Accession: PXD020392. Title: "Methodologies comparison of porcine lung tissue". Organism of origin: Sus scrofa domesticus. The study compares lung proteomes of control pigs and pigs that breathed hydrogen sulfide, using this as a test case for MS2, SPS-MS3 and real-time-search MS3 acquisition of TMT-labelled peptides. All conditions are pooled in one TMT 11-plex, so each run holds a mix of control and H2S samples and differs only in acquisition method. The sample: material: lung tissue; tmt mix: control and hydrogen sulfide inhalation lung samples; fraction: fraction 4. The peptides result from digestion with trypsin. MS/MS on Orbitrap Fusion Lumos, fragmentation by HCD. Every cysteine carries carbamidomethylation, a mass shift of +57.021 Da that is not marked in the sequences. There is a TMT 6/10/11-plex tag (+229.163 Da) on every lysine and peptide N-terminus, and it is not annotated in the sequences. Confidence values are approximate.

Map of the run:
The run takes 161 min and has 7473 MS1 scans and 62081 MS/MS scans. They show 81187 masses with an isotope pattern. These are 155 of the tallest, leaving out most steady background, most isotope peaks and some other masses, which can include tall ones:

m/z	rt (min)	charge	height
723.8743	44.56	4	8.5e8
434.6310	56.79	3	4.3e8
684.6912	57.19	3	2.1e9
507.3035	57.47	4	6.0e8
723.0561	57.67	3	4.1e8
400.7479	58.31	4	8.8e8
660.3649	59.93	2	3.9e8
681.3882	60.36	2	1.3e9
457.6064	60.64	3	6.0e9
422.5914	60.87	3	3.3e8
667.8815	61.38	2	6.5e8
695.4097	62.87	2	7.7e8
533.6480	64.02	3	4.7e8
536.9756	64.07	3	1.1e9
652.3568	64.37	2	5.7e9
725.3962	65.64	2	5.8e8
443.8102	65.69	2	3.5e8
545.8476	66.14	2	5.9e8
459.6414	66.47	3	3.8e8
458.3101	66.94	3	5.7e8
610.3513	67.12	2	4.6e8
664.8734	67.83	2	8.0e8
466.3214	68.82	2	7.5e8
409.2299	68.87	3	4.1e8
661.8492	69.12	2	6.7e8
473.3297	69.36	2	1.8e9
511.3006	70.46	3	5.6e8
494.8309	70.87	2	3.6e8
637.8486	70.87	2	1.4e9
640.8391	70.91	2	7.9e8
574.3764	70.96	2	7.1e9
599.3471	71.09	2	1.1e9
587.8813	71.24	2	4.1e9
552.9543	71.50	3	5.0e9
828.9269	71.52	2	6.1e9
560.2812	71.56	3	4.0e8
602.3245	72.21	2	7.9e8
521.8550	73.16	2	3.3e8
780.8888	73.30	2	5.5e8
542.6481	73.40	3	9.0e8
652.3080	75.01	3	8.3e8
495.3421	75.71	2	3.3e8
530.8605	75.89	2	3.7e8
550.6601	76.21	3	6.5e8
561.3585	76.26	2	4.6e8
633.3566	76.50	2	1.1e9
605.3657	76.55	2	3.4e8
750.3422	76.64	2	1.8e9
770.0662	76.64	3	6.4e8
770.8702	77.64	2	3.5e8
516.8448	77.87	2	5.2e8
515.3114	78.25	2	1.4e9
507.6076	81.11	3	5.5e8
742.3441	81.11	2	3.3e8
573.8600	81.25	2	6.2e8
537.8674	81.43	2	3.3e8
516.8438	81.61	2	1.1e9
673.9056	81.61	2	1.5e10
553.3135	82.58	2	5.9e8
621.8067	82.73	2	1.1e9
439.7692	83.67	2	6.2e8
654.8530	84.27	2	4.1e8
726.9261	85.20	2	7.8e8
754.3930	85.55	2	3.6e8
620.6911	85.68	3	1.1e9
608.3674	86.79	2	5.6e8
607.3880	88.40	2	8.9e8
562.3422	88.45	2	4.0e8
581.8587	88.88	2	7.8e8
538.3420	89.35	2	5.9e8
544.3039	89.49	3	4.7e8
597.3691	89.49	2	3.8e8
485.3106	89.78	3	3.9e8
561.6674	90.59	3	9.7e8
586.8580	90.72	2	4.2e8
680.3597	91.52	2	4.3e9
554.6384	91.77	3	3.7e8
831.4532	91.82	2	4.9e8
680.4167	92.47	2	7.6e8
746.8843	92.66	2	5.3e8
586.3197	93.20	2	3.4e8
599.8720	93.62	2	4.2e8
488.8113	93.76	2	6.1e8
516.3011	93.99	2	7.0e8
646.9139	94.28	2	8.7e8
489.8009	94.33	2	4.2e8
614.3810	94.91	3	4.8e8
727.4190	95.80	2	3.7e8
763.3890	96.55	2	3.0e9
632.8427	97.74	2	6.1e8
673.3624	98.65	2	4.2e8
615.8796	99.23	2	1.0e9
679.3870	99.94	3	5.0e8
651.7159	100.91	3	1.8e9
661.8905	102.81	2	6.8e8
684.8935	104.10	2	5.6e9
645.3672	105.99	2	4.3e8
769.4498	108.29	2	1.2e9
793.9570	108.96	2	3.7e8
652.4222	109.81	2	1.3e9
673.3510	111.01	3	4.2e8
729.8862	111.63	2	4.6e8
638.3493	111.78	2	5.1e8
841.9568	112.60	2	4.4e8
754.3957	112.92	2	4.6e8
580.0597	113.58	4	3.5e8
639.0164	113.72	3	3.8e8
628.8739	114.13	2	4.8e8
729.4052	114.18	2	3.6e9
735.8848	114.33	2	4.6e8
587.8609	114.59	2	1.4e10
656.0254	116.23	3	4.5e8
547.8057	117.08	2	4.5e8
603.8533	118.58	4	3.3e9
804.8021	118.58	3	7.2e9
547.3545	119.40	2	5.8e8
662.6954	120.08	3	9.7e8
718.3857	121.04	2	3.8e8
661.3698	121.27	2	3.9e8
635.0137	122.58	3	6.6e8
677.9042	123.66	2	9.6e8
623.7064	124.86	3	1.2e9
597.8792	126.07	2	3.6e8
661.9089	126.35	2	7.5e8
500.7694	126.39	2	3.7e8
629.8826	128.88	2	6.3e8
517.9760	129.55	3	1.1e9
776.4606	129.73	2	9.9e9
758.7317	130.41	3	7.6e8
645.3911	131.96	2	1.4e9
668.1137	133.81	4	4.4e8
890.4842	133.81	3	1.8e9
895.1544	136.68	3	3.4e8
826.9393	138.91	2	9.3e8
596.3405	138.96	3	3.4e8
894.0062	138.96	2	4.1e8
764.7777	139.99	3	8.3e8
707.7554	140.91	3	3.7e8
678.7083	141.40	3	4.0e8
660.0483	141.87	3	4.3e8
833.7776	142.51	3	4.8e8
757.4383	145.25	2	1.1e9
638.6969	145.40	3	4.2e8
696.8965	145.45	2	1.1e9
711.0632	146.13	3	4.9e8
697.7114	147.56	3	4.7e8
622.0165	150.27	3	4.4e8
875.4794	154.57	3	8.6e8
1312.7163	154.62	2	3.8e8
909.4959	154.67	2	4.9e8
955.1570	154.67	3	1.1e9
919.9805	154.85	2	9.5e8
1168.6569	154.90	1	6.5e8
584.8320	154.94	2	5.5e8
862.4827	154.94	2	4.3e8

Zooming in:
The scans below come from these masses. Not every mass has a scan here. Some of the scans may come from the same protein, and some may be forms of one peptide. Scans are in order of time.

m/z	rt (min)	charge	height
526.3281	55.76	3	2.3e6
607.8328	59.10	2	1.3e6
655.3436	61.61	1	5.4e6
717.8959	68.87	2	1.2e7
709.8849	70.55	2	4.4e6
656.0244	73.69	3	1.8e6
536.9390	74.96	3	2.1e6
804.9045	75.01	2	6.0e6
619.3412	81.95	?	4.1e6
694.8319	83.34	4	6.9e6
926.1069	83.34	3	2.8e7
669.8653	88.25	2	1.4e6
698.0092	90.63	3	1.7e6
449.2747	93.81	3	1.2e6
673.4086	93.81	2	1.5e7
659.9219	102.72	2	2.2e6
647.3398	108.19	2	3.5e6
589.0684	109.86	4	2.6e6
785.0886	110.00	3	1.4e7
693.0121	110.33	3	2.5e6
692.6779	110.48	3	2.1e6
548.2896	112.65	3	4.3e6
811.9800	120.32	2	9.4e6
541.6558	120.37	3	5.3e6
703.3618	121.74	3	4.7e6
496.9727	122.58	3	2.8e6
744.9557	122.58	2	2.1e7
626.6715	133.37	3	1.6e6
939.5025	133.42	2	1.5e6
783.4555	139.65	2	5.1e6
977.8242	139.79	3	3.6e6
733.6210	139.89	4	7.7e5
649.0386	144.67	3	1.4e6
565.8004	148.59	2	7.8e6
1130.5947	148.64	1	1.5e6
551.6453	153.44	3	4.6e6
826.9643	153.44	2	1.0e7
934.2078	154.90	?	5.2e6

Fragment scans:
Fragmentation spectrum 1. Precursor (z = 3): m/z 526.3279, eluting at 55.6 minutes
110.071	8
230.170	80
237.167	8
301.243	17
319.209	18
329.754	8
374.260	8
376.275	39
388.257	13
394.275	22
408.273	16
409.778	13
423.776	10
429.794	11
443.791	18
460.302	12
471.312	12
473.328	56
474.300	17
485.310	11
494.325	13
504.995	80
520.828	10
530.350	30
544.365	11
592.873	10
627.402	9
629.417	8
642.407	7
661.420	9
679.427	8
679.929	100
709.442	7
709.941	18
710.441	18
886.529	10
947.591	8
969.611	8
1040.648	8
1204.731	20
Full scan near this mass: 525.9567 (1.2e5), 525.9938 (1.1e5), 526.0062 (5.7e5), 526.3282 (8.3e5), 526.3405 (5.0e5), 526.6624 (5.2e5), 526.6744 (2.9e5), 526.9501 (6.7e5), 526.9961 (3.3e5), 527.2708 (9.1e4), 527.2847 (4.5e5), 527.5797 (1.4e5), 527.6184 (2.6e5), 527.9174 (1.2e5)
Suggested sequence: VKEAM(+15.99)APK
Probability: 99%
Protein: Beta-casein (CSN2, P02666, Bos taurus), a common contaminant
Ions assigned: 230.17 -> intact tag, 237.17 -> y2++, 301.24 -> a1, 376.28 -> y1, 408.27 -> b3++, 443.79 -> b4++, 473.33 -> y2, 505.00 -> parent-CH4SO+++, 544.37 -> y3, 627.40 -> y4-CH4SO, 969.61 -> b5-CH4SO, 1040.65 -> b6-CH4SO

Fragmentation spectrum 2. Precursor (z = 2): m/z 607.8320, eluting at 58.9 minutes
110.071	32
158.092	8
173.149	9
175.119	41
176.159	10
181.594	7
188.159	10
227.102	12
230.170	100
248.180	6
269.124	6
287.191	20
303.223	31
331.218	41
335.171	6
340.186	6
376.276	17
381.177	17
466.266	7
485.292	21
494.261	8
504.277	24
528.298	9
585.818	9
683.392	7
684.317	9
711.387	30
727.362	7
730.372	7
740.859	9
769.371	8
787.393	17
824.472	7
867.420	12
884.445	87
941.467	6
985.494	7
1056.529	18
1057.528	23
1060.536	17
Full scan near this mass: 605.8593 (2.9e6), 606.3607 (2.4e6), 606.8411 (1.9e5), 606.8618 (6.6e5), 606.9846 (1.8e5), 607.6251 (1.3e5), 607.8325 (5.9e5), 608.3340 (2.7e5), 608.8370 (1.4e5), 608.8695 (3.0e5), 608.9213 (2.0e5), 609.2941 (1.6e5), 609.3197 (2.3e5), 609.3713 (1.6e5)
Suggested sequence: TPGPELSER
Probability: 99%
Protein: Z-DNA-binding protein 1 (A0A8D1YPB9)
Ions assigned: 158.09 -> y1-NH3, 175.12 -> y1, 227.10 -> int. PE, 230.17 -> intact tag, 303.22 -> a1, 331.22 -> b1, 340.19 -> int. PEL, 381.18 -> int. PGPE, 485.29 -> b3, 494.26 -> int. PGPEL, 504.28 -> y4, 683.39 -> a5, 711.39 -> b5, 730.37 -> y6, 787.39 -> y7, 824.47 -> b6, 867.42 -> y8-NH3, 884.45 -> y8

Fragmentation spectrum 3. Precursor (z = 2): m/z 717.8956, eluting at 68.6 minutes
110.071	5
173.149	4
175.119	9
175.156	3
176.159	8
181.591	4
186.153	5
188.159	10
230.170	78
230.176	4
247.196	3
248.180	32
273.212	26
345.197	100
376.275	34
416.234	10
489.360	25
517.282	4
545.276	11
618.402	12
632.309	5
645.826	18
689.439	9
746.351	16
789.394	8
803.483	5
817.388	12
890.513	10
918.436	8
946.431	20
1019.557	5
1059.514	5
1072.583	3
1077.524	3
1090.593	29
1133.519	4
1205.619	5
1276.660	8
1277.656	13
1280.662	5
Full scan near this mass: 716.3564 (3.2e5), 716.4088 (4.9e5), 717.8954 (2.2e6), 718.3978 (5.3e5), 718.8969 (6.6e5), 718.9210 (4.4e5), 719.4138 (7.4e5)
Suggested sequence: DAFMDHLK
Probability: 90%
Protein: SRC kinase signaling inhibitor 1 (SRCIN1, A0A8D1L6E5)
Ions assigned: 110.07 -> imm(H), 230.17 -> intact tag, 345.20 -> b1, 376.28 -> y1, 416.23 -> b2, 489.36 -> y2, 918.44 -> a6, 946.43 -> b6, 1019.56 -> y6, 1059.51 -> b7, 1072.58 -> y7-H2O, 1090.59 -> y7

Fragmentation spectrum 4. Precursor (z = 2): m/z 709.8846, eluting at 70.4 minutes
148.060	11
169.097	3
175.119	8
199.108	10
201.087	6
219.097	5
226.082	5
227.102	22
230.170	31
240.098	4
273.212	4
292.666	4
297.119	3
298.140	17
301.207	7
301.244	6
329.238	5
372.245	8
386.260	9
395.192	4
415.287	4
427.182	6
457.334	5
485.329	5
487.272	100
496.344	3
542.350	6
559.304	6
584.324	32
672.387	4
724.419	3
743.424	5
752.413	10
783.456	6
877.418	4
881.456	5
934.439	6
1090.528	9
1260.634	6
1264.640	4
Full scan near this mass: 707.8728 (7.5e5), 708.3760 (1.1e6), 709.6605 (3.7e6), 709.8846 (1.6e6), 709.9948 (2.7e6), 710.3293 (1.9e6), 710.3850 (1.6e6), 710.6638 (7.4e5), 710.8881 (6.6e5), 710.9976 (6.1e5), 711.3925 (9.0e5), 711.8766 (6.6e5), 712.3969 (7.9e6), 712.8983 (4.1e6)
Suggested sequence: VGVGPGSVCTTR
Probability: 99%
Protein: GMP reductase (GMPR, A0A5G2QD15)
Ions assigned: 175.12 -> y1, 230.17 -> intact tag, 301.24 -> a1, 329.24 -> b1, 386.26 -> b2, 457.33 -> a3, 485.33 -> b3, 542.35 -> b4, 783.46 -> b7, 877.42 -> y8, 934.44 -> y9, 1090.53 -> y11
Further peaks fit a co-eluting peptide: AADPPAENSSAPEAEQGGAE [z=3] - 148.06 -> y1, 219.10 -> y2, 372.25 -> b2, 487.27 -> b3, 584.32 -> b4, 752.41 -> b6, 881.46 -> b7

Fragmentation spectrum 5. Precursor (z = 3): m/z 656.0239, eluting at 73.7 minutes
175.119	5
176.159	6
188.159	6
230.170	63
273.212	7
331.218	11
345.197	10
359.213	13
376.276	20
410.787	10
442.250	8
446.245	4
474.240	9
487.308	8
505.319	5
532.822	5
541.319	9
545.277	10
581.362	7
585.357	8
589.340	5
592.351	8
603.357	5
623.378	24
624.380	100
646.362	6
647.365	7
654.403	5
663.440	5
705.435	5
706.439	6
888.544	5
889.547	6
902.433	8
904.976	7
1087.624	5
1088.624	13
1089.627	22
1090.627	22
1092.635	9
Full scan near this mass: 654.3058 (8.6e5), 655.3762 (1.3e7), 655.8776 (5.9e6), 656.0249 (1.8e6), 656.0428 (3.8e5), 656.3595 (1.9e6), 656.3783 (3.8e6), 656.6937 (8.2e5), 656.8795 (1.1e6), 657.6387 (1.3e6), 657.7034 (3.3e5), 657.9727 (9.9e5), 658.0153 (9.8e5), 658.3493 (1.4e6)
Suggested sequence: DEALEDEDSKK
Probability: 99%
Protein: Eukaryotic translation initiation factor 2 subunit 2 (A0A480KE17)
Ions assigned: 230.17 -> intact tag, 345.20 -> b1, 376.28 -> y1, 410.79 -> y3++, 446.25 -> a2, 474.24 -> b2, 532.82 -> y5++, 545.28 -> b3, 902.43 -> b6

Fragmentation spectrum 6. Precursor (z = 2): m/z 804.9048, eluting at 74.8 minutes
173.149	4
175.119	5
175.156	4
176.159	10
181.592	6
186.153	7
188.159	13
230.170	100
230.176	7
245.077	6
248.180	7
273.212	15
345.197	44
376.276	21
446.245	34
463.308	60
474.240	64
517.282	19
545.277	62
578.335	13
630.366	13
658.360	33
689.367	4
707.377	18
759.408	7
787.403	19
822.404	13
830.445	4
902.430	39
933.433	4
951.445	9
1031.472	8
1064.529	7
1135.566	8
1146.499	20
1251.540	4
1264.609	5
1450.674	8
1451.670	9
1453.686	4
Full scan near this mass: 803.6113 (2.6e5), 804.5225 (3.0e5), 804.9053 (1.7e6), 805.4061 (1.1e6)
Compared with scan 5, this peptide measures about 357.25 Da lighter. Shared peaks include that scan's b1, b2, b3, b6 and y1.
Suggested sequence: DEALEDEDSK
Probability: 99%
Protein: Eukaryotic translation initiation factor 2 subunit 2 (A0A480KE17)
Ions assigned: 230.17 -> intact tag, 245.08 -> int. ED, 345.20 -> b1, 376.28 -> y1, 446.25 -> a2, 463.31 -> y2, 474.24 -> b2, 517.28 -> a3, 545.28 -> b3, 578.34 -> y3, 630.37 -> a4, 658.36 -> b4, 689.37 -> y4-H2O, 707.38 -> y4, 759.41 -> a5, 787.40 -> b5, 822.40 -> y5, 902.43 -> b6, 933.43 -> y6-H2O, 951.45 -> y6, 1031.47 -> b7, 1064.53 -> y7, 1135.57 -> y8, 1146.50 -> b8, 1264.61 -> y9

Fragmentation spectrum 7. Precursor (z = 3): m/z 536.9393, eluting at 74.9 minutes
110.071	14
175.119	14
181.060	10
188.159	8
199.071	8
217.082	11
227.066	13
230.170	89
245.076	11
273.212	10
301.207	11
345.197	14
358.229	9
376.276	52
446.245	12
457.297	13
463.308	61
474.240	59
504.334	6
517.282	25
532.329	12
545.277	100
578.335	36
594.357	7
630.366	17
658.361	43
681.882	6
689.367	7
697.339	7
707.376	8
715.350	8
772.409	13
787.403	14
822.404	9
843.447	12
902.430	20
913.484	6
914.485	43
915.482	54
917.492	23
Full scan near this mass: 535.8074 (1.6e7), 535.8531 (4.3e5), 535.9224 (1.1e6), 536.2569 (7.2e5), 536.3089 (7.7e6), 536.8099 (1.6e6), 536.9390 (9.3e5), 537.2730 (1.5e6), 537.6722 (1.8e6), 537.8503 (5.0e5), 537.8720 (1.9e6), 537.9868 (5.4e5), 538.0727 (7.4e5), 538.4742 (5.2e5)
The same neutral mass as scan 6, at another charge and at about the same time. The peaks in common include that scan's b4, b5, b6, y1, y2, y3, y4 and y5.
Suggested sequence: DEALEDEDSK
Probability: 99%
Protein: Eukaryotic translation initiation factor 2 subunit 2 (A0A480KE17)
Ions assigned: 217.08 -> int. ED-CO, 227.07 -> int. ED-H2O, 230.17 -> intact tag, 245.08 -> int. ED, 345.20 -> b1, 376.28 -> y1, 446.25 -> a2, 463.31 -> y2, 474.24 -> b2, 517.28 -> a3, 545.28 -> b3, 578.34 -> y3, 630.37 -> a4, 658.36 -> b4, 689.37 -> y4-H2O, 707.38 -> y4, 787.40 -> b5, 822.40 -> y5, 902.43 -> b6

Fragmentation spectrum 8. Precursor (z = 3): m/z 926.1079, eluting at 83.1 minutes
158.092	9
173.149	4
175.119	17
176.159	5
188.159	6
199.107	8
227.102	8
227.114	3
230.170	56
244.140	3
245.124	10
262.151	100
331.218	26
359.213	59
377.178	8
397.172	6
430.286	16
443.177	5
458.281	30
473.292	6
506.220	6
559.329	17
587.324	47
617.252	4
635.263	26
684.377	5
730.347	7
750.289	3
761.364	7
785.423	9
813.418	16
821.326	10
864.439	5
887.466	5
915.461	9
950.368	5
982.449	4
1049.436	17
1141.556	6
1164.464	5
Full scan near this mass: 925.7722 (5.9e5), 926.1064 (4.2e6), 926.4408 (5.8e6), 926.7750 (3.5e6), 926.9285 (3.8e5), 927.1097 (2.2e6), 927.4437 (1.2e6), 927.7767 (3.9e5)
Suggested sequence: EVEPEPTEDKDVEADEEDSR
Probability: 99%
Protein: Eukaryotic translation initiation factor 2 subunit 2 (A0A480KE17)
Ions assigned: 158.09 -> y1-NH3, 175.12 -> y1, 199.11 -> int. PT, 227.10 -> int. EP, 230.17 -> intact tag, 244.14 -> y2-H2O, 245.12 -> y2-NH3, 262.15 -> y2, 331.22 -> a1, 359.21 -> b1, 377.18 -> y3, 430.29 -> a2, 443.18 -> int. PTED, 458.28 -> b2, 473.29 -> int. DK, 506.22 -> y4, 559.33 -> a3, 587.32 -> b3, 617.25 -> y5-H2O, 635.26 -> y5, 684.38 -> b4, 750.29 -> y6, 761.36 -> y11++, 785.42 -> a5, 813.42 -> b5, 821.33 -> y7, 864.44 -> b11++, 915.46 -> int. PTEDKD, 950.37 -> y8, 982.45 -> y15++, 1049.44 -> y9, 1164.46 -> y10

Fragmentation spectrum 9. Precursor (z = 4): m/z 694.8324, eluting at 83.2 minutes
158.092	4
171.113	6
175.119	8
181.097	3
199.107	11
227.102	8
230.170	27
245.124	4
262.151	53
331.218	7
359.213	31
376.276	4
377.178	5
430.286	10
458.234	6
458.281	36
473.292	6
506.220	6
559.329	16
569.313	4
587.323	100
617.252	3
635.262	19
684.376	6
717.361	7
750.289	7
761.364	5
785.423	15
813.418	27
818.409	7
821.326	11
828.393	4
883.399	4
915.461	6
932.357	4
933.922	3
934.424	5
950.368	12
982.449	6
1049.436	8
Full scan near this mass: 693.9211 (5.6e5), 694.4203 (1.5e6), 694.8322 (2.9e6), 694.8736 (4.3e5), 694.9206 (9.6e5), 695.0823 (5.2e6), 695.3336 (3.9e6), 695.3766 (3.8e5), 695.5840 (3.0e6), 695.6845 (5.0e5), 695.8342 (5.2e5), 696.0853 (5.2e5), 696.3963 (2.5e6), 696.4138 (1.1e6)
The same neutral mass as scan 8, at another charge and at about the same time. Recurring here: scan 8's y4, y5, y6, y7, y8, y9, y11++ and y15++.
Suggested sequence: EVEPEPTEDKDVEADEEDSR
Probability: 99%
Protein: Eukaryotic translation initiation factor 2 subunit 2 (A0A480KE17)
Ions assigned: 158.09 -> y1-NH3, 171.11 -> int. PT-CO, 175.12 -> y1, 181.10 -> int. PT-H2O, 199.11 -> int. PT, 227.10 -> int. EP, 230.17 -> intact tag, 245.12 -> y2-NH3, 262.15 -> y2, 331.22 -> a1, 359.21 -> b1, 377.18 -> y3, 430.29 -> a2, 458.28 -> b2, 473.29 -> int. DK, 506.22 -> y4, 559.33 -> a3, 569.31 -> b3-H2O, 587.32 -> b3, 617.25 -> y5-H2O, 635.26 -> y5, 684.38 -> b4, 717.36 -> int. EDKD, 750.29 -> y6, 761.36 -> y11++, 785.42 -> a5, 813.42 -> b5, 821.33 -> y7, 883.40 -> y13++, 915.46 -> int. PTEDKD, 932.36 -> y8-H2O, 933.92 -> y14++, 934.42 -> y14++ isotope, 950.37 -> y8, 982.45 -> y15++, 1049.44 -> y9

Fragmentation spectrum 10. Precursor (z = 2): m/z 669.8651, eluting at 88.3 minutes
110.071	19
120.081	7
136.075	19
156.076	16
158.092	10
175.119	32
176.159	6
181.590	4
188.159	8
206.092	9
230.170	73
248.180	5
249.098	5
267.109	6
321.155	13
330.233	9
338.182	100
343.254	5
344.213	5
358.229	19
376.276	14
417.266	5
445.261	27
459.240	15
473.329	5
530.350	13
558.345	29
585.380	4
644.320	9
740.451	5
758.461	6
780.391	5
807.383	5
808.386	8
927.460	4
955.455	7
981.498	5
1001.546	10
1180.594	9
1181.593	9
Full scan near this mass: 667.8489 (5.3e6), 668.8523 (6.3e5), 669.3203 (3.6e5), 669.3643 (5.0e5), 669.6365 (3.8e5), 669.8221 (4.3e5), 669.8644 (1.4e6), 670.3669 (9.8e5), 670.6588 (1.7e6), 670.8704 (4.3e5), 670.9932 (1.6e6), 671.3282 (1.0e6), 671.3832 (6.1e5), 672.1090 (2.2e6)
Suggested sequence: QSLISAGDYR
Probability: 99%
Protein: Putative global transcription activator SNF2L1 isoform X1 (A0A480JFY5)
Ions assigned: 136.08 -> imm(Y), 158.09 -> y1-NH3, 175.12 -> y1, 230.17 -> intact tag, 321.16 -> y2-NH3, 330.23 -> a1, 338.18 -> y2, 358.23 -> b1, 417.27 -> a2, 445.26 -> b2, 530.35 -> a3, 558.35 -> b3, 740.45 -> b5-H2O, 758.46 -> b5, 981.50 -> y9, 1001.55 -> b8

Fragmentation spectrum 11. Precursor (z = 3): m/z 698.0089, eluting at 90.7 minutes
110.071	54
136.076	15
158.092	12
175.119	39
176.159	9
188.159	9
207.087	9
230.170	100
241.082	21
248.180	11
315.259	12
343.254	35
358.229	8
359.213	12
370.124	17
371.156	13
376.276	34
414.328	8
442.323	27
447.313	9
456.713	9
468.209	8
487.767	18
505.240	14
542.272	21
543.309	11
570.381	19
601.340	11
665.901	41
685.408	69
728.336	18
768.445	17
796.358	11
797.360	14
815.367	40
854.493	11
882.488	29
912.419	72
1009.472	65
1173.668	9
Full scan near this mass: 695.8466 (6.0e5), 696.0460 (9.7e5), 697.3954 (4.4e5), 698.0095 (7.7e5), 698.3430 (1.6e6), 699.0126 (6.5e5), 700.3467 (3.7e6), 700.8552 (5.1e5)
Suggested sequence: LVQDM(+15.99)NHPPSGEYFGR
Probability: 99%
Protein: Thyroid receptor-interacting protein 6 (A0A480P5C6)
Ions assigned: 110.07 -> imm(H), 136.08 -> imm(Y), 158.09 -> y1-NH3, 175.12 -> y1, 230.17 -> intact tag, 315.26 -> a1, 343.25 -> b1, 371.16 -> int. PSGE, 414.33 -> a2, 442.32 -> b2, 456.71 -> y8++, 468.21 -> int. PPSGE, 505.24 -> y9++, 542.27 -> y4, 570.38 -> b3, 685.41 -> b4, 728.34 -> y6, 768.45 -> b5-CH4SO, 797.36 -> y7-H2O, 815.37 -> y7, 882.49 -> b6-CH4SO, 912.42 -> y8, 1009.47 -> y9

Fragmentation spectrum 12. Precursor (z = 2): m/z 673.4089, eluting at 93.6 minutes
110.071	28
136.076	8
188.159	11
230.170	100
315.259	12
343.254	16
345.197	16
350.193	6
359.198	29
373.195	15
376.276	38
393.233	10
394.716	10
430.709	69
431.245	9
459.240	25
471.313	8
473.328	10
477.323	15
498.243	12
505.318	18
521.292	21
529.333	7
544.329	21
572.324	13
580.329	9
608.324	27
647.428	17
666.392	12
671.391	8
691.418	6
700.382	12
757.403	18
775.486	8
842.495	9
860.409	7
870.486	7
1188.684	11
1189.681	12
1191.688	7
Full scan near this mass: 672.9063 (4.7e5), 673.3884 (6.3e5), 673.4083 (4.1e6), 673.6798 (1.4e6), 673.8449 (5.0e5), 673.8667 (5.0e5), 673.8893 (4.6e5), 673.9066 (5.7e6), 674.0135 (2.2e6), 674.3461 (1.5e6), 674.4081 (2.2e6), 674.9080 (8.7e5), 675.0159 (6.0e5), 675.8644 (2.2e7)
Suggested sequence: IQAELGEK
Probability: 99%
Protein: Early endosome antigen 1 (EEA1, K9J6K6)
Ions assigned: 230.17 -> intact tag, 315.26 -> a1, 343.25 -> b1, 376.28 -> y1, 471.31 -> b2, 505.32 -> y2, 544.33 -> y3-H2O, 671.39 -> b4

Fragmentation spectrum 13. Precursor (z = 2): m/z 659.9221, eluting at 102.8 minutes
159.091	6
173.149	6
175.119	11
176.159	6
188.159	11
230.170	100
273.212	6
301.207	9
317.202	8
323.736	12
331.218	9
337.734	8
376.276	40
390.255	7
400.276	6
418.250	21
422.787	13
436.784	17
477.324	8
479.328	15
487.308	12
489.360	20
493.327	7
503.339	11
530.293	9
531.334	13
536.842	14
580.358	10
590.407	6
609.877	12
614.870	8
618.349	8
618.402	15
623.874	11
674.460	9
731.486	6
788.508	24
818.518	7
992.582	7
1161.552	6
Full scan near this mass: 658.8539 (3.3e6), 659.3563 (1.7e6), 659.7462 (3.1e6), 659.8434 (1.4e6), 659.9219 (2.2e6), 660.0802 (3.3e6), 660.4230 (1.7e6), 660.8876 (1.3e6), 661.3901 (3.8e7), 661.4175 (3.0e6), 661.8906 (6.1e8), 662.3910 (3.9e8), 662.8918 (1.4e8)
Suggested sequence: TSLPTLTK
Probability: 99%
Protein: Polyhomeotic homolog 2 (PHC2, A0A4X1VT14)
Ions assigned: 230.17 -> intact tag, 331.22 -> b1, 376.28 -> y1, 390.26 -> a2, 418.25 -> b2, 477.32 -> y2, 503.34 -> a3, 531.33 -> b3, 590.41 -> y3, 788.51 -> y5
Further peaks fit a co-eluting peptide: SKPTISSSIELK [z=3] - 489.36 -> y2, 618.40 -> y3, 674.46 -> b2, 731.49 -> y4, 818.52 -> y5, 992.58 -> y7

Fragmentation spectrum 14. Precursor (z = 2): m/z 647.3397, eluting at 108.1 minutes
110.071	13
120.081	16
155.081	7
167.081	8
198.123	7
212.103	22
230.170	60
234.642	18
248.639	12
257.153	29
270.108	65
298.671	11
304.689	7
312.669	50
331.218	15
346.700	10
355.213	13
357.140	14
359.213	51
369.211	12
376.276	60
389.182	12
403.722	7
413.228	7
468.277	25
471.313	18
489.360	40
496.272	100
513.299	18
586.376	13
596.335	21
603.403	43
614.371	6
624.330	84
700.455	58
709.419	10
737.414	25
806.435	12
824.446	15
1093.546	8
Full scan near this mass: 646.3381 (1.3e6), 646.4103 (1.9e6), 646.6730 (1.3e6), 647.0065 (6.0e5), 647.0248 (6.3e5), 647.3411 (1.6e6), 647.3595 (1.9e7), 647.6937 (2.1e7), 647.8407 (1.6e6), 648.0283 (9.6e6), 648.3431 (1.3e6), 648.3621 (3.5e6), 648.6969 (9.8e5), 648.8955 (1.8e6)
Suggested sequence: unassigned

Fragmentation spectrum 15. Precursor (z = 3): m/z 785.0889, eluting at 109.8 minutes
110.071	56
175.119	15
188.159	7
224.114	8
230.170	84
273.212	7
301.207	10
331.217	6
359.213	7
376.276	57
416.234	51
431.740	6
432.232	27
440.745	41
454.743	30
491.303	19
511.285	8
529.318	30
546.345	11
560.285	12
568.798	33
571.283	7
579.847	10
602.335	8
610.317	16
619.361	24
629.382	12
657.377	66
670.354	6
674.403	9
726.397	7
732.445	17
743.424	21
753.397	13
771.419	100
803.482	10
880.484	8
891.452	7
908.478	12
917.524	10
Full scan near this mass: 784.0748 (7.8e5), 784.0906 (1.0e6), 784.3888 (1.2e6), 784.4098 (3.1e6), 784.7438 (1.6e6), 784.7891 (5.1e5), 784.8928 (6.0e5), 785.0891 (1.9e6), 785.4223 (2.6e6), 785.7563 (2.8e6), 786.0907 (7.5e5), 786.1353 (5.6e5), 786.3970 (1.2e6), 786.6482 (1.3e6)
Suggested sequence: ADLQNHLDTAQNALQDK
Probability: 99%
Protein: Early endosome antigen 1 (EEA1, K9J6K6)
Ions assigned: 110.07 -> imm(H), 230.17 -> intact tag, 273.21 -> a1, 301.21 -> b1, 376.28 -> y1, 416.23 -> b2, 454.74 -> b6++, 491.30 -> y2, 511.29 -> b7++, 529.32 -> b3, 560.29 -> b8-NH3++, 568.80 -> b8++, 602.34 -> y3-NH3, 610.32 -> b9-H2O++, 619.36 -> y3, 629.38 -> a4, 657.38 -> b4, 732.45 -> y4, 743.42 -> a5, 771.42 -> b5, 803.48 -> y5, 880.48 -> a6, 891.45 -> b6-NH3, 908.48 -> b6, 917.52 -> y6

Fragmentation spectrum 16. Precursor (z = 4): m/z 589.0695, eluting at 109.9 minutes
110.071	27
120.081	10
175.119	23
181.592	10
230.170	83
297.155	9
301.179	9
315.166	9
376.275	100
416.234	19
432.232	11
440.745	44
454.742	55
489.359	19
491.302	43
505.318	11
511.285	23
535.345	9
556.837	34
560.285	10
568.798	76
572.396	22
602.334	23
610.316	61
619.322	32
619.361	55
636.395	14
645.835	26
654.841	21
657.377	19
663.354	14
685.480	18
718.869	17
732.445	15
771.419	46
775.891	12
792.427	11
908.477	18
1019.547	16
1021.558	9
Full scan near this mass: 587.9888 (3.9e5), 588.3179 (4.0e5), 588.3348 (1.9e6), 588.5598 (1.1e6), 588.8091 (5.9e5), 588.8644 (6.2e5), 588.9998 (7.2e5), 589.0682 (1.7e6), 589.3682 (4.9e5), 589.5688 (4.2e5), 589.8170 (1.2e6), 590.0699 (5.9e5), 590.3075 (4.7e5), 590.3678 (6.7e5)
The same neutral mass as scan 15, at another charge and at about the same time. Shared peaks include scan 15's b6, b6++, b7++, b8++, y1, y2, y3 and y4.
Suggested sequence: ADLQNHLDTAQNALQDK
Probability: 99%
Protein: Early endosome antigen 1 (EEA1, K9J6K6)
Ions assigned: 110.07 -> imm(H), 230.17 -> intact tag, 301.18 -> y3-H2O++, 376.28 -> y1, 416.23 -> b2, 454.74 -> b6++, 491.30 -> y2, 511.29 -> b7++, 560.29 -> b8-NH3++, 568.80 -> b8++, 602.33 -> y3-NH3, 610.32 -> b9-H2O++, 619.32 -> b9++, 619.36 -> y3, 645.84 -> b10-H2O++, 654.84 -> b10++, 657.38 -> b4, 718.87 -> b11++, 732.45 -> y4, 771.42 -> b5, 775.89 -> b12++, 908.48 -> b6, 1021.56 -> b7

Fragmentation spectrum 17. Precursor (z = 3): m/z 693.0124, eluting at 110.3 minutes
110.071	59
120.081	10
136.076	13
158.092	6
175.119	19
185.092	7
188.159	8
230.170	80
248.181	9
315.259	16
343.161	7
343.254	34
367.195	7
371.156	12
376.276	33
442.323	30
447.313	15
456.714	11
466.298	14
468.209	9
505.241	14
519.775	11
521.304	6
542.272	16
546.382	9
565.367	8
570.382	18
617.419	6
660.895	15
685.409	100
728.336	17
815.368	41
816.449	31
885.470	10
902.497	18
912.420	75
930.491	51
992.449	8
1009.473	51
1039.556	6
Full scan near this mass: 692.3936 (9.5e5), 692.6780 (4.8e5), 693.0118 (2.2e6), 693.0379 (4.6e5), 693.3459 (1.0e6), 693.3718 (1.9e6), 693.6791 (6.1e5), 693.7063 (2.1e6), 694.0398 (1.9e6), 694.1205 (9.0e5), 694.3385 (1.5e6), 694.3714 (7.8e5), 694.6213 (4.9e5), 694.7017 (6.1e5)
Suggested sequence: LVQDMNHPPSGEYFGR at M+1
Probability: 99%
Protein: Thyroid receptor-interacting protein 6 (A0A480P5C6)
Ions assigned: 110.07 -> imm(H), 120.08 -> imm(F), 136.08 -> imm(Y), 158.09 -> y1-NH3, 175.12 -> y1, 185.09 -> int. PS, 230.17 -> intact tag, 315.26 -> a1, 343.16 -> int. VQD, 343.25 -> b1, 371.16 -> int. PSGE, 442.32 -> b2, 456.71 -> y8++, 468.21 -> int. PPSGE, 505.24 -> y9++, 542.27 -> y4, 570.38 -> b3, 685.41 -> b4, 728.34 -> y6, 815.37 -> y7, 816.45 -> b5, 902.50 -> a6, 912.42 -> y8, 930.49 -> b6, 992.45 -> y9-NH3, 1009.47 -> y9

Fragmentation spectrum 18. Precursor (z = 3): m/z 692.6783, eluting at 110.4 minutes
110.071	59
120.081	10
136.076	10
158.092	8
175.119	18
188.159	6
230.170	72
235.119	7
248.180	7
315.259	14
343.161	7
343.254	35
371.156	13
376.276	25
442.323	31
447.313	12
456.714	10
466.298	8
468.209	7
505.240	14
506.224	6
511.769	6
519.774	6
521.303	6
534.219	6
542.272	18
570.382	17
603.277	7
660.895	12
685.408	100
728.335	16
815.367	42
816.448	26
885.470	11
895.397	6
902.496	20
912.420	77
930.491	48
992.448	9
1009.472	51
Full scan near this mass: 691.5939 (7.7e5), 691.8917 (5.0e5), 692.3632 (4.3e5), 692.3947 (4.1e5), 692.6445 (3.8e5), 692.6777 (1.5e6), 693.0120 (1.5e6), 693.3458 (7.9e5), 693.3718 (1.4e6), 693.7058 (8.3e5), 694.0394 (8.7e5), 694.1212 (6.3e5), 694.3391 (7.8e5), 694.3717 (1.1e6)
Relative to scan 11, the neutral mass is about 15.99 Da lighter. The peaks in common include that scan's y1, y4, y6, y7, y8, y8++, y9 and y9++.
Suggested sequence: LVQDMNHPPSGEYFGR
Probability: 99%
Protein: Thyroid receptor-interacting protein 6 (A0A480P5C6)
Ions assigned: 110.07 -> imm(H), 120.08 -> imm(F), 136.08 -> imm(Y), 158.09 -> y1-NH3, 175.12 -> y1, 230.17 -> intact tag, 235.12 -> int. HP, 315.26 -> a1, 343.16 -> int. VQD, 343.25 -> b1, 371.16 -> int. PSGE, 442.32 -> b2, 456.71 -> y8++, 468.21 -> int. PPSGE, 505.24 -> y9++, 534.22 -> int. PSGEY, 542.27 -> y4, 570.38 -> b3, 685.41 -> b4, 728.34 -> y6, 815.37 -> y7, 816.45 -> b5, 895.40 -> y8-NH3, 902.50 -> a6, 912.42 -> y8, 930.49 -> b6, 992.45 -> y9-NH3, 1009.47 -> y9

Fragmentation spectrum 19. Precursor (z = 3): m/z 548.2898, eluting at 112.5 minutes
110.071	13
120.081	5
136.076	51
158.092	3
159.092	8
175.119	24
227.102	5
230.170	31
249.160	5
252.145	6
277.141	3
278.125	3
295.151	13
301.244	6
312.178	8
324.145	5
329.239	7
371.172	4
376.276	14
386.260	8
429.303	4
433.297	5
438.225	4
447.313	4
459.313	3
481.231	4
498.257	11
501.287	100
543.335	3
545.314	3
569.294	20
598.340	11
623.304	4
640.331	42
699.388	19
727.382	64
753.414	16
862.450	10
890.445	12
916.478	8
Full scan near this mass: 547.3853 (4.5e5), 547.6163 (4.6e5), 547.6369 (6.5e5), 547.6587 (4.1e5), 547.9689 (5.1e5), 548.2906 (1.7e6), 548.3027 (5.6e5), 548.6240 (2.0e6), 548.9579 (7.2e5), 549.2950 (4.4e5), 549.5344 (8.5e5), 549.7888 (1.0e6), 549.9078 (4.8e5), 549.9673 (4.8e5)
Suggested sequence: VGDPEYLAAWHR
Probability: 99%
Protein: Protein deacetylase HDAC6 (HDAC6, A0A8D0XL49)
Ions assigned: 110.07 -> imm(H), 136.08 -> imm(Y), 158.09 -> y1-NH3, 159.09 -> imm(W), 175.12 -> y1, 227.10 -> int. PE, 230.17 -> intact tag, 295.15 -> y2-NH3, 301.24 -> a1, 312.18 -> y2, 324.15 -> int. WH, 329.24 -> b1, 386.26 -> b2, 481.23 -> y3-NH3, 498.26 -> y3, 501.29 -> b3, 569.29 -> y4, 598.34 -> b4, 623.30 -> y5-NH3, 640.33 -> y5, 699.39 -> a5, 727.38 -> b5, 753.41 -> y6, 862.45 -> a6, 890.45 -> b6, 916.48 -> y7

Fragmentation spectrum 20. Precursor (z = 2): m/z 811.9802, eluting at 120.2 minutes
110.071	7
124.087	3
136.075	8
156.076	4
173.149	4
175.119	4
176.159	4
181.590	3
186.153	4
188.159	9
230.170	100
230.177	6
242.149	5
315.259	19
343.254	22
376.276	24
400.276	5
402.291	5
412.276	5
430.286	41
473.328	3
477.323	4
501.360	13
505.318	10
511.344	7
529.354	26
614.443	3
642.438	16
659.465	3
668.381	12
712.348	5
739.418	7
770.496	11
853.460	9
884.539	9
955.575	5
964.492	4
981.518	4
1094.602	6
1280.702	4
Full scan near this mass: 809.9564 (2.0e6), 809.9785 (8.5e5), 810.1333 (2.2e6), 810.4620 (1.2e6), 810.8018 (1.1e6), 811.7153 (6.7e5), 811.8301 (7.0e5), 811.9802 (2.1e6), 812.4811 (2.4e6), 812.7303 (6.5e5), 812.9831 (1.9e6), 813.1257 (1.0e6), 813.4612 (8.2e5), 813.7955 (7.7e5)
Suggested sequence: ISVLQNAYEK
Probability: 99%
Protein: Early endosome antigen 1 (EEA1, K9J6K6)
Ions assigned: 136.08 -> imm(Y), 230.17 -> intact tag, 242.15 -> int. LQ, 315.26 -> a1, 343.25 -> b1, 376.28 -> y1, 402.29 -> a2, 412.28 -> b2-H2O, 430.29 -> b2, 501.36 -> a3, 505.32 -> y2, 511.34 -> b3-H2O, 529.35 -> b3, 614.44 -> a4, 642.44 -> b4, 668.38 -> y3, 739.42 -> y4, 770.50 -> b5, 853.46 -> y5, 884.54 -> b6, 955.58 -> b7, 964.49 -> y6-NH3, 981.52 -> y6, 1094.60 -> y7, 1280.70 -> y9

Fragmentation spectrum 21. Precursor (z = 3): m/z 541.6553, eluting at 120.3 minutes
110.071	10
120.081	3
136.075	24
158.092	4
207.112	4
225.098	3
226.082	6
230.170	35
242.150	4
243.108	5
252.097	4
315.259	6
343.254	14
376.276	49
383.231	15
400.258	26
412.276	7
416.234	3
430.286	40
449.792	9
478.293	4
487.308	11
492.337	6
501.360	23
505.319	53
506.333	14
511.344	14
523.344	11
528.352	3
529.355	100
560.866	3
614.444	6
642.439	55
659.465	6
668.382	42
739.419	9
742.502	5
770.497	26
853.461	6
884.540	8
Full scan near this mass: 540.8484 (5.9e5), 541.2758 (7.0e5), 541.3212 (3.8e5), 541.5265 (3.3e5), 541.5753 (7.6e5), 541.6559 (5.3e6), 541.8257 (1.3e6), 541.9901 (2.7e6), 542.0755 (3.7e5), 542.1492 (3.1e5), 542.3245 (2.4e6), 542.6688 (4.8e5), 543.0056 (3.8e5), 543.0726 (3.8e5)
Same neutral mass as scan 20, in a different charge state and at about the same time. The peaks in common include scan 20's b4, b5, b6, y1, y2, y3, y4 and y5.
Suggested sequence: ISVLQNAYEK
Probability: 99%
Protein: Early endosome antigen 1 (EEA1, K9J6K6)
Ions assigned: 136.08 -> imm(Y), 230.17 -> intact tag, 242.15 -> int. LQ, 243.11 -> int. QN, 315.26 -> a1, 343.25 -> b1, 376.28 -> y1, 412.28 -> b2-H2O, 430.29 -> b2, 487.31 -> y2-H2O, 501.36 -> a3, 505.32 -> y2, 511.34 -> b3-H2O, 529.36 -> b3, 614.44 -> a4, 642.44 -> b4, 668.38 -> y3, 739.42 -> y4, 742.50 -> a5, 770.50 -> b5, 853.46 -> y5, 884.54 -> b6

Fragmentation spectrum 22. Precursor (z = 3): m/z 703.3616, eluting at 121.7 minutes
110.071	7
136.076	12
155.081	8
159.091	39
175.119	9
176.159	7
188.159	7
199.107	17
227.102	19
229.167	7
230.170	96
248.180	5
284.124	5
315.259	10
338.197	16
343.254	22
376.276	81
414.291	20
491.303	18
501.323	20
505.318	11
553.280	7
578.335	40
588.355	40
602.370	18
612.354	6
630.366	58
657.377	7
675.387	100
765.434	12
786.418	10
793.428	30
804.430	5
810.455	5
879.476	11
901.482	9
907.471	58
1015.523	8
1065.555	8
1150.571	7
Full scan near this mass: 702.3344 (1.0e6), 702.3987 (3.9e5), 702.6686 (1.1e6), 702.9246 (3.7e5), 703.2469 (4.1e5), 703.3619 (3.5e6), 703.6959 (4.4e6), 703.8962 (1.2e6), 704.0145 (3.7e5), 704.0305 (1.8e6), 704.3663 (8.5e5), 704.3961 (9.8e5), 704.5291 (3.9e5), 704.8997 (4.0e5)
Suggested sequence: LASEYNWGGPEPSDK
Probability: 99%
Protein: N-terminal kinase-like protein (SCYL1, A0A4X1UVQ8)
Ions assigned: 136.08 -> imm(Y), 155.08 -> int. GP, 159.09 -> imm(W), 199.11 -> int. PE-CO, 227.10 -> int. PE, 230.17 -> intact tag, 284.12 -> int. GPE, 315.26 -> a1, 338.20 -> y4++, 343.25 -> b1, 376.28 -> y1, 414.29 -> b2, 491.30 -> y2, 501.32 -> b3, 578.34 -> y3, 602.37 -> a4, 612.35 -> b4-H2O, 630.37 -> b4, 657.38 -> y4-H2O, 675.39 -> y4, 765.43 -> a5, 786.42 -> y5-H2O, 793.43 -> b5, 804.43 -> y5, 879.48 -> a6, 901.48 -> y6, 907.47 -> b6, 1015.52 -> y8, 1150.57 -> b8

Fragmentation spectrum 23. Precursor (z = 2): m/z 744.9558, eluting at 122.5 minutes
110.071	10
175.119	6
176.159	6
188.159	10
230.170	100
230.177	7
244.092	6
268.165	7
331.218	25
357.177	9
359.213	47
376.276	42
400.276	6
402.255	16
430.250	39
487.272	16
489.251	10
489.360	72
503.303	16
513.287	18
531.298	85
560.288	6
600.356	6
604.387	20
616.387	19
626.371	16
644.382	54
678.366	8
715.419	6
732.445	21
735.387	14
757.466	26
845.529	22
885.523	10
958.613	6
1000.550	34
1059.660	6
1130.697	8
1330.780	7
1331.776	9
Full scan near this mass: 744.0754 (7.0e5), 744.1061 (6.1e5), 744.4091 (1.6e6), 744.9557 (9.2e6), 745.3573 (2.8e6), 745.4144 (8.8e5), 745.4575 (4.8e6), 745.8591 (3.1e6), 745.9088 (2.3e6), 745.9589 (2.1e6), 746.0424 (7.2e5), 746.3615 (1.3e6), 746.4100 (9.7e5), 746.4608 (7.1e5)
Suggested sequence: EATIIQDLK
Probability: 99%
Protein: Early endosome antigen 1 (EEA1, K9J6K6)
Ions assigned: 230.17 -> intact tag, 244.09 -> int. QD, 331.22 -> a1, 357.18 -> int. IQD, 359.21 -> b1, 376.28 -> y1, 402.26 -> a2, 430.25 -> b2, 489.36 -> y2, 503.30 -> a3, 513.29 -> b3-H2O, 531.30 -> b3, 604.39 -> y3, 616.39 -> a4, 626.37 -> b4-H2O, 644.38 -> b4, 715.42 -> y4-NH3, 732.45 -> y4, 757.47 -> b5, 845.53 -> y5, 885.52 -> b6, 958.61 -> y6, 1000.55 -> b7, 1059.66 -> y7, 1130.70 -> y8

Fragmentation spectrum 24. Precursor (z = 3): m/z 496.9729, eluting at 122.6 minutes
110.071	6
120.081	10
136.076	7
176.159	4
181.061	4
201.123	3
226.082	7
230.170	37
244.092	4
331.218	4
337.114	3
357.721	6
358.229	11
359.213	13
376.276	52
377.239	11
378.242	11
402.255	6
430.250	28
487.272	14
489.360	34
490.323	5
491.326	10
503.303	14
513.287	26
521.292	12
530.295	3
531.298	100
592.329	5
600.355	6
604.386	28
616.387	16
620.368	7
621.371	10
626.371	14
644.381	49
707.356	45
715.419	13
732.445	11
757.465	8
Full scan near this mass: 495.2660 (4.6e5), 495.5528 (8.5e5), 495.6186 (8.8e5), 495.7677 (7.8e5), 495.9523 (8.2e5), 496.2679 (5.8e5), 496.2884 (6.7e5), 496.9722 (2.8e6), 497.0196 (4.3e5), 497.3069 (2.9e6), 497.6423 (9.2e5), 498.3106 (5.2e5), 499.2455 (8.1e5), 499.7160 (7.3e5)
The same neutral mass as scan 23, in a different charge state and at about the same time. Recurring here: scan 23's b2, b3, b4, b5, y1, y2, y3 and y4.
Suggested sequence: EATIIQDLK
Probability: 99%
Protein: Early endosome antigen 1 (EEA1, K9J6K6)
Ions assigned: 230.17 -> intact tag, 244.09 -> int. QD, 331.22 -> a1, 357.72 -> y4-H2O++, 359.21 -> b1, 376.28 -> y1, 402.26 -> a2, 430.25 -> b2, 489.36 -> y2, 503.30 -> a3, 513.29 -> b3-H2O, 531.30 -> b3, 604.39 -> y3, 616.39 -> a4, 626.37 -> b4-H2O, 644.38 -> b4, 715.42 -> y4-NH3, 732.45 -> y4, 757.47 -> b5

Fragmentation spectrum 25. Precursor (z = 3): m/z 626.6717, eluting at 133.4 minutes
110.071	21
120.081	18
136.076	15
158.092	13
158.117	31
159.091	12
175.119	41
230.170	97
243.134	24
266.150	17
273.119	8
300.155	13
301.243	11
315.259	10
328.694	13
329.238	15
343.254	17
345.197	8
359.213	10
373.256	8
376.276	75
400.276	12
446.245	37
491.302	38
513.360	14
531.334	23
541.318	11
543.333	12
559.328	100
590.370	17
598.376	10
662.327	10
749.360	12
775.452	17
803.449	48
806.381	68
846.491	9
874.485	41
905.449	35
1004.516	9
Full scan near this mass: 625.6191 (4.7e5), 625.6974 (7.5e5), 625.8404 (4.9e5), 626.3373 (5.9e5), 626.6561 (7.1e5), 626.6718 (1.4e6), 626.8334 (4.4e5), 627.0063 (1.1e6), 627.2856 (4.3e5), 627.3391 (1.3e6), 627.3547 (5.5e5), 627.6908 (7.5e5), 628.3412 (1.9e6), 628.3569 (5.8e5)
Suggested sequence: ESIPFAVVGSCEVVR
Probability: 99%
Protein: Septin-1 (SEPTIN1, A0A4X1TYX8)
Ions assigned: 120.08 -> imm(F), 158.09 -> y1-NH3, 175.12 -> y1, 230.17 -> intact tag, 359.21 -> b1, 373.26 -> y3, 446.25 -> b2, 531.33 -> a3, 541.32 -> b3-H2O, 559.33 -> b3, 662.33 -> y5, 749.36 -> y6, 775.45 -> a5, 803.45 -> b5, 806.38 -> y7, 846.49 -> a6, 874.49 -> b6, 905.45 -> y8, 1004.52 -> y9

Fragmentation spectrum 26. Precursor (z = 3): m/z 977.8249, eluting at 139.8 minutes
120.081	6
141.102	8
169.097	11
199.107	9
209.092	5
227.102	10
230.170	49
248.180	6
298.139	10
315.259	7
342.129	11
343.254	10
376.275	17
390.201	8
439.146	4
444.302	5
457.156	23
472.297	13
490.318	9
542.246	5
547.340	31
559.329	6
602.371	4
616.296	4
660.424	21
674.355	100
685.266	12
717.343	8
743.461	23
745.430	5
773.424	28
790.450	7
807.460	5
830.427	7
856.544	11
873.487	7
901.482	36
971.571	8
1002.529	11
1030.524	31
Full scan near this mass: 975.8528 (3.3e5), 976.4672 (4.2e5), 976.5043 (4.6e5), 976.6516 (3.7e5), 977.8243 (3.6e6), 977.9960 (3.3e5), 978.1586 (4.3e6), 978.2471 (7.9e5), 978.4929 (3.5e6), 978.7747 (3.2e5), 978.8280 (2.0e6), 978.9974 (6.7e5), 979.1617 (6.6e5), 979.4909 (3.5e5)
Suggested sequence: IESDVQEPAEPEDDLDIM(+15.99)LGNK
Probability: 99%
Protein: Eukaryotic translation initiation factor 2 subunit 2 (A0A480KE17)
Ions assigned: 141.10 -> int. PA-CO, 169.10 -> int. PA, 199.11 -> int. EP-CO, 209.09 -> int. EP-H2O, 227.10 -> int. EP, 230.17 -> intact tag, 298.14 -> int. EPA, 315.26 -> a1, 342.13 -> int. PED, 343.25 -> b1, 376.28 -> y1, 444.30 -> a2, 457.16 -> int. PEDD, 472.30 -> b2, 490.32 -> y2, 547.34 -> y3, 559.33 -> b3, 660.42 -> y4, 674.36 -> b4, 685.27 -> int. PEDDLD, 743.46 -> y5-CH4SO, 745.43 -> a5, 773.42 -> b5, 807.46 -> y5, 856.54 -> y6-CH4SO, 873.49 -> a6, 901.48 -> b6, 971.57 -> y7-CH4SO, 1002.53 -> a7, 1030.52 -> b7

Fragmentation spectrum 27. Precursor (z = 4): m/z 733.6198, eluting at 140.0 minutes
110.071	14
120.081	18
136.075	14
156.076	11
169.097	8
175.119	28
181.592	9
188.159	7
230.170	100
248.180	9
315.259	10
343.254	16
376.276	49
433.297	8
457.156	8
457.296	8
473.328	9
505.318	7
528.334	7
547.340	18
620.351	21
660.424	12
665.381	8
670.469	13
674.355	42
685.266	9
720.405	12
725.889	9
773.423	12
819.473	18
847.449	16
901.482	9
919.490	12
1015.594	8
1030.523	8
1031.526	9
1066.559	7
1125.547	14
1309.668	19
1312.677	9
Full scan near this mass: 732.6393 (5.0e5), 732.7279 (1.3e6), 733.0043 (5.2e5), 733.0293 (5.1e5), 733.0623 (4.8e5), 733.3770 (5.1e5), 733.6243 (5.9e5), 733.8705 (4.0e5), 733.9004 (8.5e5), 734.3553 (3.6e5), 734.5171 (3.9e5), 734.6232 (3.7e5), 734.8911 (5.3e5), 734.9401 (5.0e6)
Same neutral mass as scan 26, in a different charge state and at about the same time. Recurring here: scan 26's b1, b4, b5, b6, b7, y1, y3 and y4.
Suggested sequence: IESDVQEPAEPEDDLDIM(+15.99)LGNK
Probability: 90%
Protein: Eukaryotic translation initiation factor 2 subunit 2 (A0A480KE17)
Ions assigned: 230.17 -> intact tag, 315.26 -> a1, 343.25 -> b1, 376.28 -> y1, 457.16 -> int. PEDD, 547.34 -> y3, 660.42 -> y4, 674.36 -> b4, 685.27 -> int. PEDDLD, 773.42 -> b5, 901.48 -> b6, 1030.52 -> b7, 1031.53 -> b7 isotope

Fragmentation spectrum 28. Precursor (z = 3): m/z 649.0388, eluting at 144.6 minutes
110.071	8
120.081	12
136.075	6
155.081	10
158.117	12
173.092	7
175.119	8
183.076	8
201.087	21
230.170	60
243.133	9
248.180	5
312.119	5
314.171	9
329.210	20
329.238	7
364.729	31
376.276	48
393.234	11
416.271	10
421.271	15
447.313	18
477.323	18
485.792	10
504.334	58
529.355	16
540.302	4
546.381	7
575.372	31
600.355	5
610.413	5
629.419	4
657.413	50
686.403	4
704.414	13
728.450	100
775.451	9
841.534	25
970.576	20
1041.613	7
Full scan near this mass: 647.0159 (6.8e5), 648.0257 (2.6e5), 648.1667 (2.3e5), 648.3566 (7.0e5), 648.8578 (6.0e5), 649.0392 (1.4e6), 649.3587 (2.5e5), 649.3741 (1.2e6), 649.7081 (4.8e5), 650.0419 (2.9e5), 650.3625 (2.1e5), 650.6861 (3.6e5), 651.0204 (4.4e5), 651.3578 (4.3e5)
Suggested sequence: VSLQALEAEAEAGAK
Probability: 99%
Protein: NHS like 3 (NHSL3, A0A8D1D189)
Ions assigned: 173.09 -> int. EA-CO, 183.08 -> int. EA-H2O, 201.09 -> int. EA, 230.17 -> intact tag, 243.13 -> int. LE, 314.17 -> int. ALE, 329.24 -> b1, 376.28 -> y1, 416.27 -> b2, 447.31 -> y2, 504.33 -> y3, 529.36 -> b3, 575.37 -> y4, 629.42 -> a4, 657.41 -> b4, 686.40 -> y5-H2O, 704.41 -> y5, 728.45 -> b5, 775.45 -> y6, 841.53 -> b6, 970.58 -> b7, 1041.61 -> b8

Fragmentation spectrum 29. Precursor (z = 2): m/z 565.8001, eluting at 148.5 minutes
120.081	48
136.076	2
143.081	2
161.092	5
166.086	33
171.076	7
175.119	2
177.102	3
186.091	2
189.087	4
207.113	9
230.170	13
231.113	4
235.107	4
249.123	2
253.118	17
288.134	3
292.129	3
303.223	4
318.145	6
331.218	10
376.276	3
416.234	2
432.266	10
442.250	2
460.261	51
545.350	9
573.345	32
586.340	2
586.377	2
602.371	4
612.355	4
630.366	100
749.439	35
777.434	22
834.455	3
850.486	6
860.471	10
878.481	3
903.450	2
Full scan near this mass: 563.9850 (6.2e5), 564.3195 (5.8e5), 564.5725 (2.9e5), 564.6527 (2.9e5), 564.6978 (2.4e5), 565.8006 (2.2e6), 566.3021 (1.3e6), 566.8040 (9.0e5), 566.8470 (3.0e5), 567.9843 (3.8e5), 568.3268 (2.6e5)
Suggested sequence: TELGFTSF
Probability: 99%
Protein: Protein disulfide-isomerase A5 (PDIA5, F1SQ40)
Ions assigned: 120.08 -> imm(F), 161.09 -> int. TS-CO, 166.09 -> y1, 171.08 -> int. TS-H2O, 189.09 -> int. TS, 230.17 -> intact tag, 231.11 -> int. FT-H2O, 235.11 -> y2-H2O, 249.12 -> int. FT, 253.12 -> y2, 303.22 -> a1, 331.22 -> b1, 432.27 -> a2, 442.25 -> b2-H2O, 460.26 -> b2, 545.35 -> a3, 573.35 -> b3, 602.37 -> a4, 612.36 -> b4-H2O, 630.37 -> b4, 749.44 -> a5, 777.43 -> b5, 850.49 -> a6, 860.47 -> b6-H2O, 878.48 -> b6

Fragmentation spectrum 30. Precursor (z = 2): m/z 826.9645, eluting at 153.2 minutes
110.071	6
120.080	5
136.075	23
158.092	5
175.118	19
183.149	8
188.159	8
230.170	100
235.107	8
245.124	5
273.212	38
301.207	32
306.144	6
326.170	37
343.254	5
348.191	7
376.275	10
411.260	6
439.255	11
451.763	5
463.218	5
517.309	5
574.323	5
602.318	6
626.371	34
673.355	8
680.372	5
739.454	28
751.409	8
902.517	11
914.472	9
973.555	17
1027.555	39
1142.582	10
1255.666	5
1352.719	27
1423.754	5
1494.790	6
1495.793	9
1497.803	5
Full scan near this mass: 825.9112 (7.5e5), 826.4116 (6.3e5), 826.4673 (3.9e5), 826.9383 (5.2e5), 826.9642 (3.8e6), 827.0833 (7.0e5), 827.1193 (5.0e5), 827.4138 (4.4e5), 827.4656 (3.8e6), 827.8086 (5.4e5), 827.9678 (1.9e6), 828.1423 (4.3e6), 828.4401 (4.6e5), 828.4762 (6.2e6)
Suggested sequence: APLDLYAYALASR
Probability: 99%
Protein: Galectin-3-binding protein (A0A8D0T0P5)
Ions assigned: 136.08 -> imm(Y), 158.09 -> y1-NH3, 175.12 -> y1, 230.17 -> intact tag, 235.11 -> int. YA, 245.12 -> y2-NH3, 273.21 -> a1, 301.21 -> b1, 306.14 -> int. AYA, 326.17 -> int. PLD, 348.19 -> int. LYA, 439.26 -> int. PLDL, 463.22 -> int. DLYA, 517.31 -> y5, 602.32 -> int. PLDLY, 626.37 -> b4, 673.36 -> int. PLDLYA, 680.37 -> y6, 739.45 -> b5, 751.41 -> y7, 902.52 -> b6, 914.47 -> y8, 973.56 -> b7, 1027.56 -> y9, 1142.58 -> y10, 1255.67 -> y11, 1352.72 -> y12

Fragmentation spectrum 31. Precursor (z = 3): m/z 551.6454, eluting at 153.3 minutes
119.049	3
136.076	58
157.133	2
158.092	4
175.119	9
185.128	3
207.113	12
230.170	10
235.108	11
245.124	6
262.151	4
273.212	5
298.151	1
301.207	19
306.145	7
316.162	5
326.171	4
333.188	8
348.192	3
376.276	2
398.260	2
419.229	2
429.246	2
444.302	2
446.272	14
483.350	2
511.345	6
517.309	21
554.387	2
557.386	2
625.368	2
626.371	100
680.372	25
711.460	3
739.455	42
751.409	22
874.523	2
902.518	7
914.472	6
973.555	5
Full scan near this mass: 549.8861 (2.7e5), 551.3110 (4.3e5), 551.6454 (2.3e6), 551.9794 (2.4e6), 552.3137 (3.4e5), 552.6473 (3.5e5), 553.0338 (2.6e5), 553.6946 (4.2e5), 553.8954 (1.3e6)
The same neutral mass as scan 30, at another charge and at about the same time. The peaks in common include that scan's b5, b6, b7, y1, y5, y6, y7 and y8.
Suggested sequence: APLDLYAYALASR
Probability: 99%
Protein: Galectin-3-binding protein (A0A8D0T0P5)
Ions assigned: 136.08 -> imm(Y), 157.13 -> int. AL-CO, 158.09 -> y1-NH3, 175.12 -> y1, 185.13 -> int. AL, 207.11 -> int. YA-CO, 230.17 -> intact tag, 235.11 -> int. YA, 245.12 -> y2-NH3, 262.15 -> y2, 273.21 -> a1, 301.21 -> b1, 306.15 -> int. AYA, 316.16 -> y3-NH3, 326.17 -> int. PLD, 333.19 -> y3, 348.19 -> int. LYA, 398.26 -> b2, 419.23 -> y11+++, 429.25 -> y4-NH3, 446.27 -> y4, 483.35 -> a3, 511.35 -> b3, 517.31 -> y5, 626.37 -> b4, 680.37 -> y6, 711.46 -> a5, 739.46 -> b5, 751.41 -> y7, 874.52 -> a6, 902.52 -> b6, 914.47 -> y8, 973.56 -> b7

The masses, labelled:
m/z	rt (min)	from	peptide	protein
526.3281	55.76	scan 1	VKEAM(+15.99)APK	CSN2 of Bos taurus, a contaminant
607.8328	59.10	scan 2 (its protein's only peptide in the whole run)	TPGPELSER	Z-DNA-binding protein 1 (A0A8D1YPB9) (rests on one peptide)
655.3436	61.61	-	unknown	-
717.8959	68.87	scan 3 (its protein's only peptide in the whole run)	DAFMDHLK	SRCIN1 (rests on one peptide)
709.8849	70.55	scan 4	VGVGPGSVCTTR	GMPR
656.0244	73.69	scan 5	DEALEDEDSKK	Eukaryotic translation initiation factor 2 subunit 2 (A0A480KE17)
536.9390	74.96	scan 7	DEALEDEDSK	Eukaryotic translation initiation factor 2 subunit 2 (A0A480KE17)
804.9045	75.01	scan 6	DEALEDEDSK	Eukaryotic translation initiation factor 2 subunit 2 (A0A480KE17)
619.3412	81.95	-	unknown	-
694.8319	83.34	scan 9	EVEPEPTEDKDVEADEEDSR	Eukaryotic translation initiation factor 2 subunit 2 (A0A480KE17)
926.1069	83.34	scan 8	EVEPEPTEDKDVEADEEDSR	Eukaryotic translation initiation factor 2 subunit 2 (A0A480KE17)
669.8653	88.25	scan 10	QSLISAGDYR	Putative global transcription activator SNF2L1 isoform X1 (A0A480JFY5)
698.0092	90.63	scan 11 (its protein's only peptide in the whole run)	LVQDM(+15.99)NHPPSGEYFGR	Thyroid receptor-interacting protein 6 (A0A480P5C6) (rests on one peptide)
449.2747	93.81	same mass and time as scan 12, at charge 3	IQAELGEK	EEA1
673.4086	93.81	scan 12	IQAELGEK	EEA1
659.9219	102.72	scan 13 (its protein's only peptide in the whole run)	TSLPTLTK	PHC2 (rests on one peptide)
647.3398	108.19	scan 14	unknown	-
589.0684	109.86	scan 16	ADLQNHLDTAQNALQDK	EEA1
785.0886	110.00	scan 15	ADLQNHLDTAQNALQDK	EEA1
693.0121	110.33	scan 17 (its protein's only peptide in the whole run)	LVQDMNHPPSGEYFGR at M+1	Thyroid receptor-interacting protein 6 (A0A480P5C6) (rests on one peptide)
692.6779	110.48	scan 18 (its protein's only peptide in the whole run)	LVQDMNHPPSGEYFGR	Thyroid receptor-interacting protein 6 (A0A480P5C6) (rests on one peptide)
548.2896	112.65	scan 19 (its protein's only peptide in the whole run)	VGDPEYLAAWHR	HDAC6 (rests on one peptide)
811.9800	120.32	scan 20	ISVLQNAYEK	EEA1
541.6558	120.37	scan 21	ISVLQNAYEK	EEA1
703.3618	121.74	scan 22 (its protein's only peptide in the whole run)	LASEYNWGGPEPSDK	SCYL1 (rests on one peptide)
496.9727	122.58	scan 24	EATIIQDLK	EEA1
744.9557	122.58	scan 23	EATIIQDLK	EEA1
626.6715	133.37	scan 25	ESIPFAVVGSCEVVR	SEPTIN1
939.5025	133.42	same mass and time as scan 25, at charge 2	ESIPFAVVGSCEVVR	SEPTIN1
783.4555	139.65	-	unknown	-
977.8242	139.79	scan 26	IESDVQEPAEPEDDLDIM(+15.99)LGNK	Eukaryotic translation initiation factor 2 subunit 2 (A0A480KE17)
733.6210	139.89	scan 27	IESDVQEPAEPEDDLDIM(+15.99)LGNK	Eukaryotic translation initiation factor 2 subunit 2 (A0A480KE17)
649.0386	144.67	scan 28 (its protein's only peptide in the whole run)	VSLQALEAEAEAGAK	NHSL3 (rests on one peptide)
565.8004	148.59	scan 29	TELGFTSF	PDIA5
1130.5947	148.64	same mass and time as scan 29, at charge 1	TELGFTSF	PDIA5
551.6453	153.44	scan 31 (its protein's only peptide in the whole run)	APLDLYAYALASR	Galectin-3-binding protein (A0A8D0T0P5) (rests on one peptide)
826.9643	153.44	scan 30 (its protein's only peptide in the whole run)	APLDLYAYALASR	Galectin-3-binding protein (A0A8D0T0P5) (rests on one peptide)
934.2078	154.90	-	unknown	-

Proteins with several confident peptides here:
- Scans 5, 6, 7, 8, 9, 26 and 27: 4 peptides of Eukaryotic translation initiation factor 2 subunit 2 (A0A480KE17). These scans cover residues 43-62, 103-124 and 143-153 of its 366 residues.
- Scans 12, 15, 16, 20, 21, 23 and 24: 4 peptides of Early endosome antigen 1 (EEA1, K9J6K6). These scans cover residues 202-210, 362-369, 662-678 and 1013-1022 of its 1410 residues.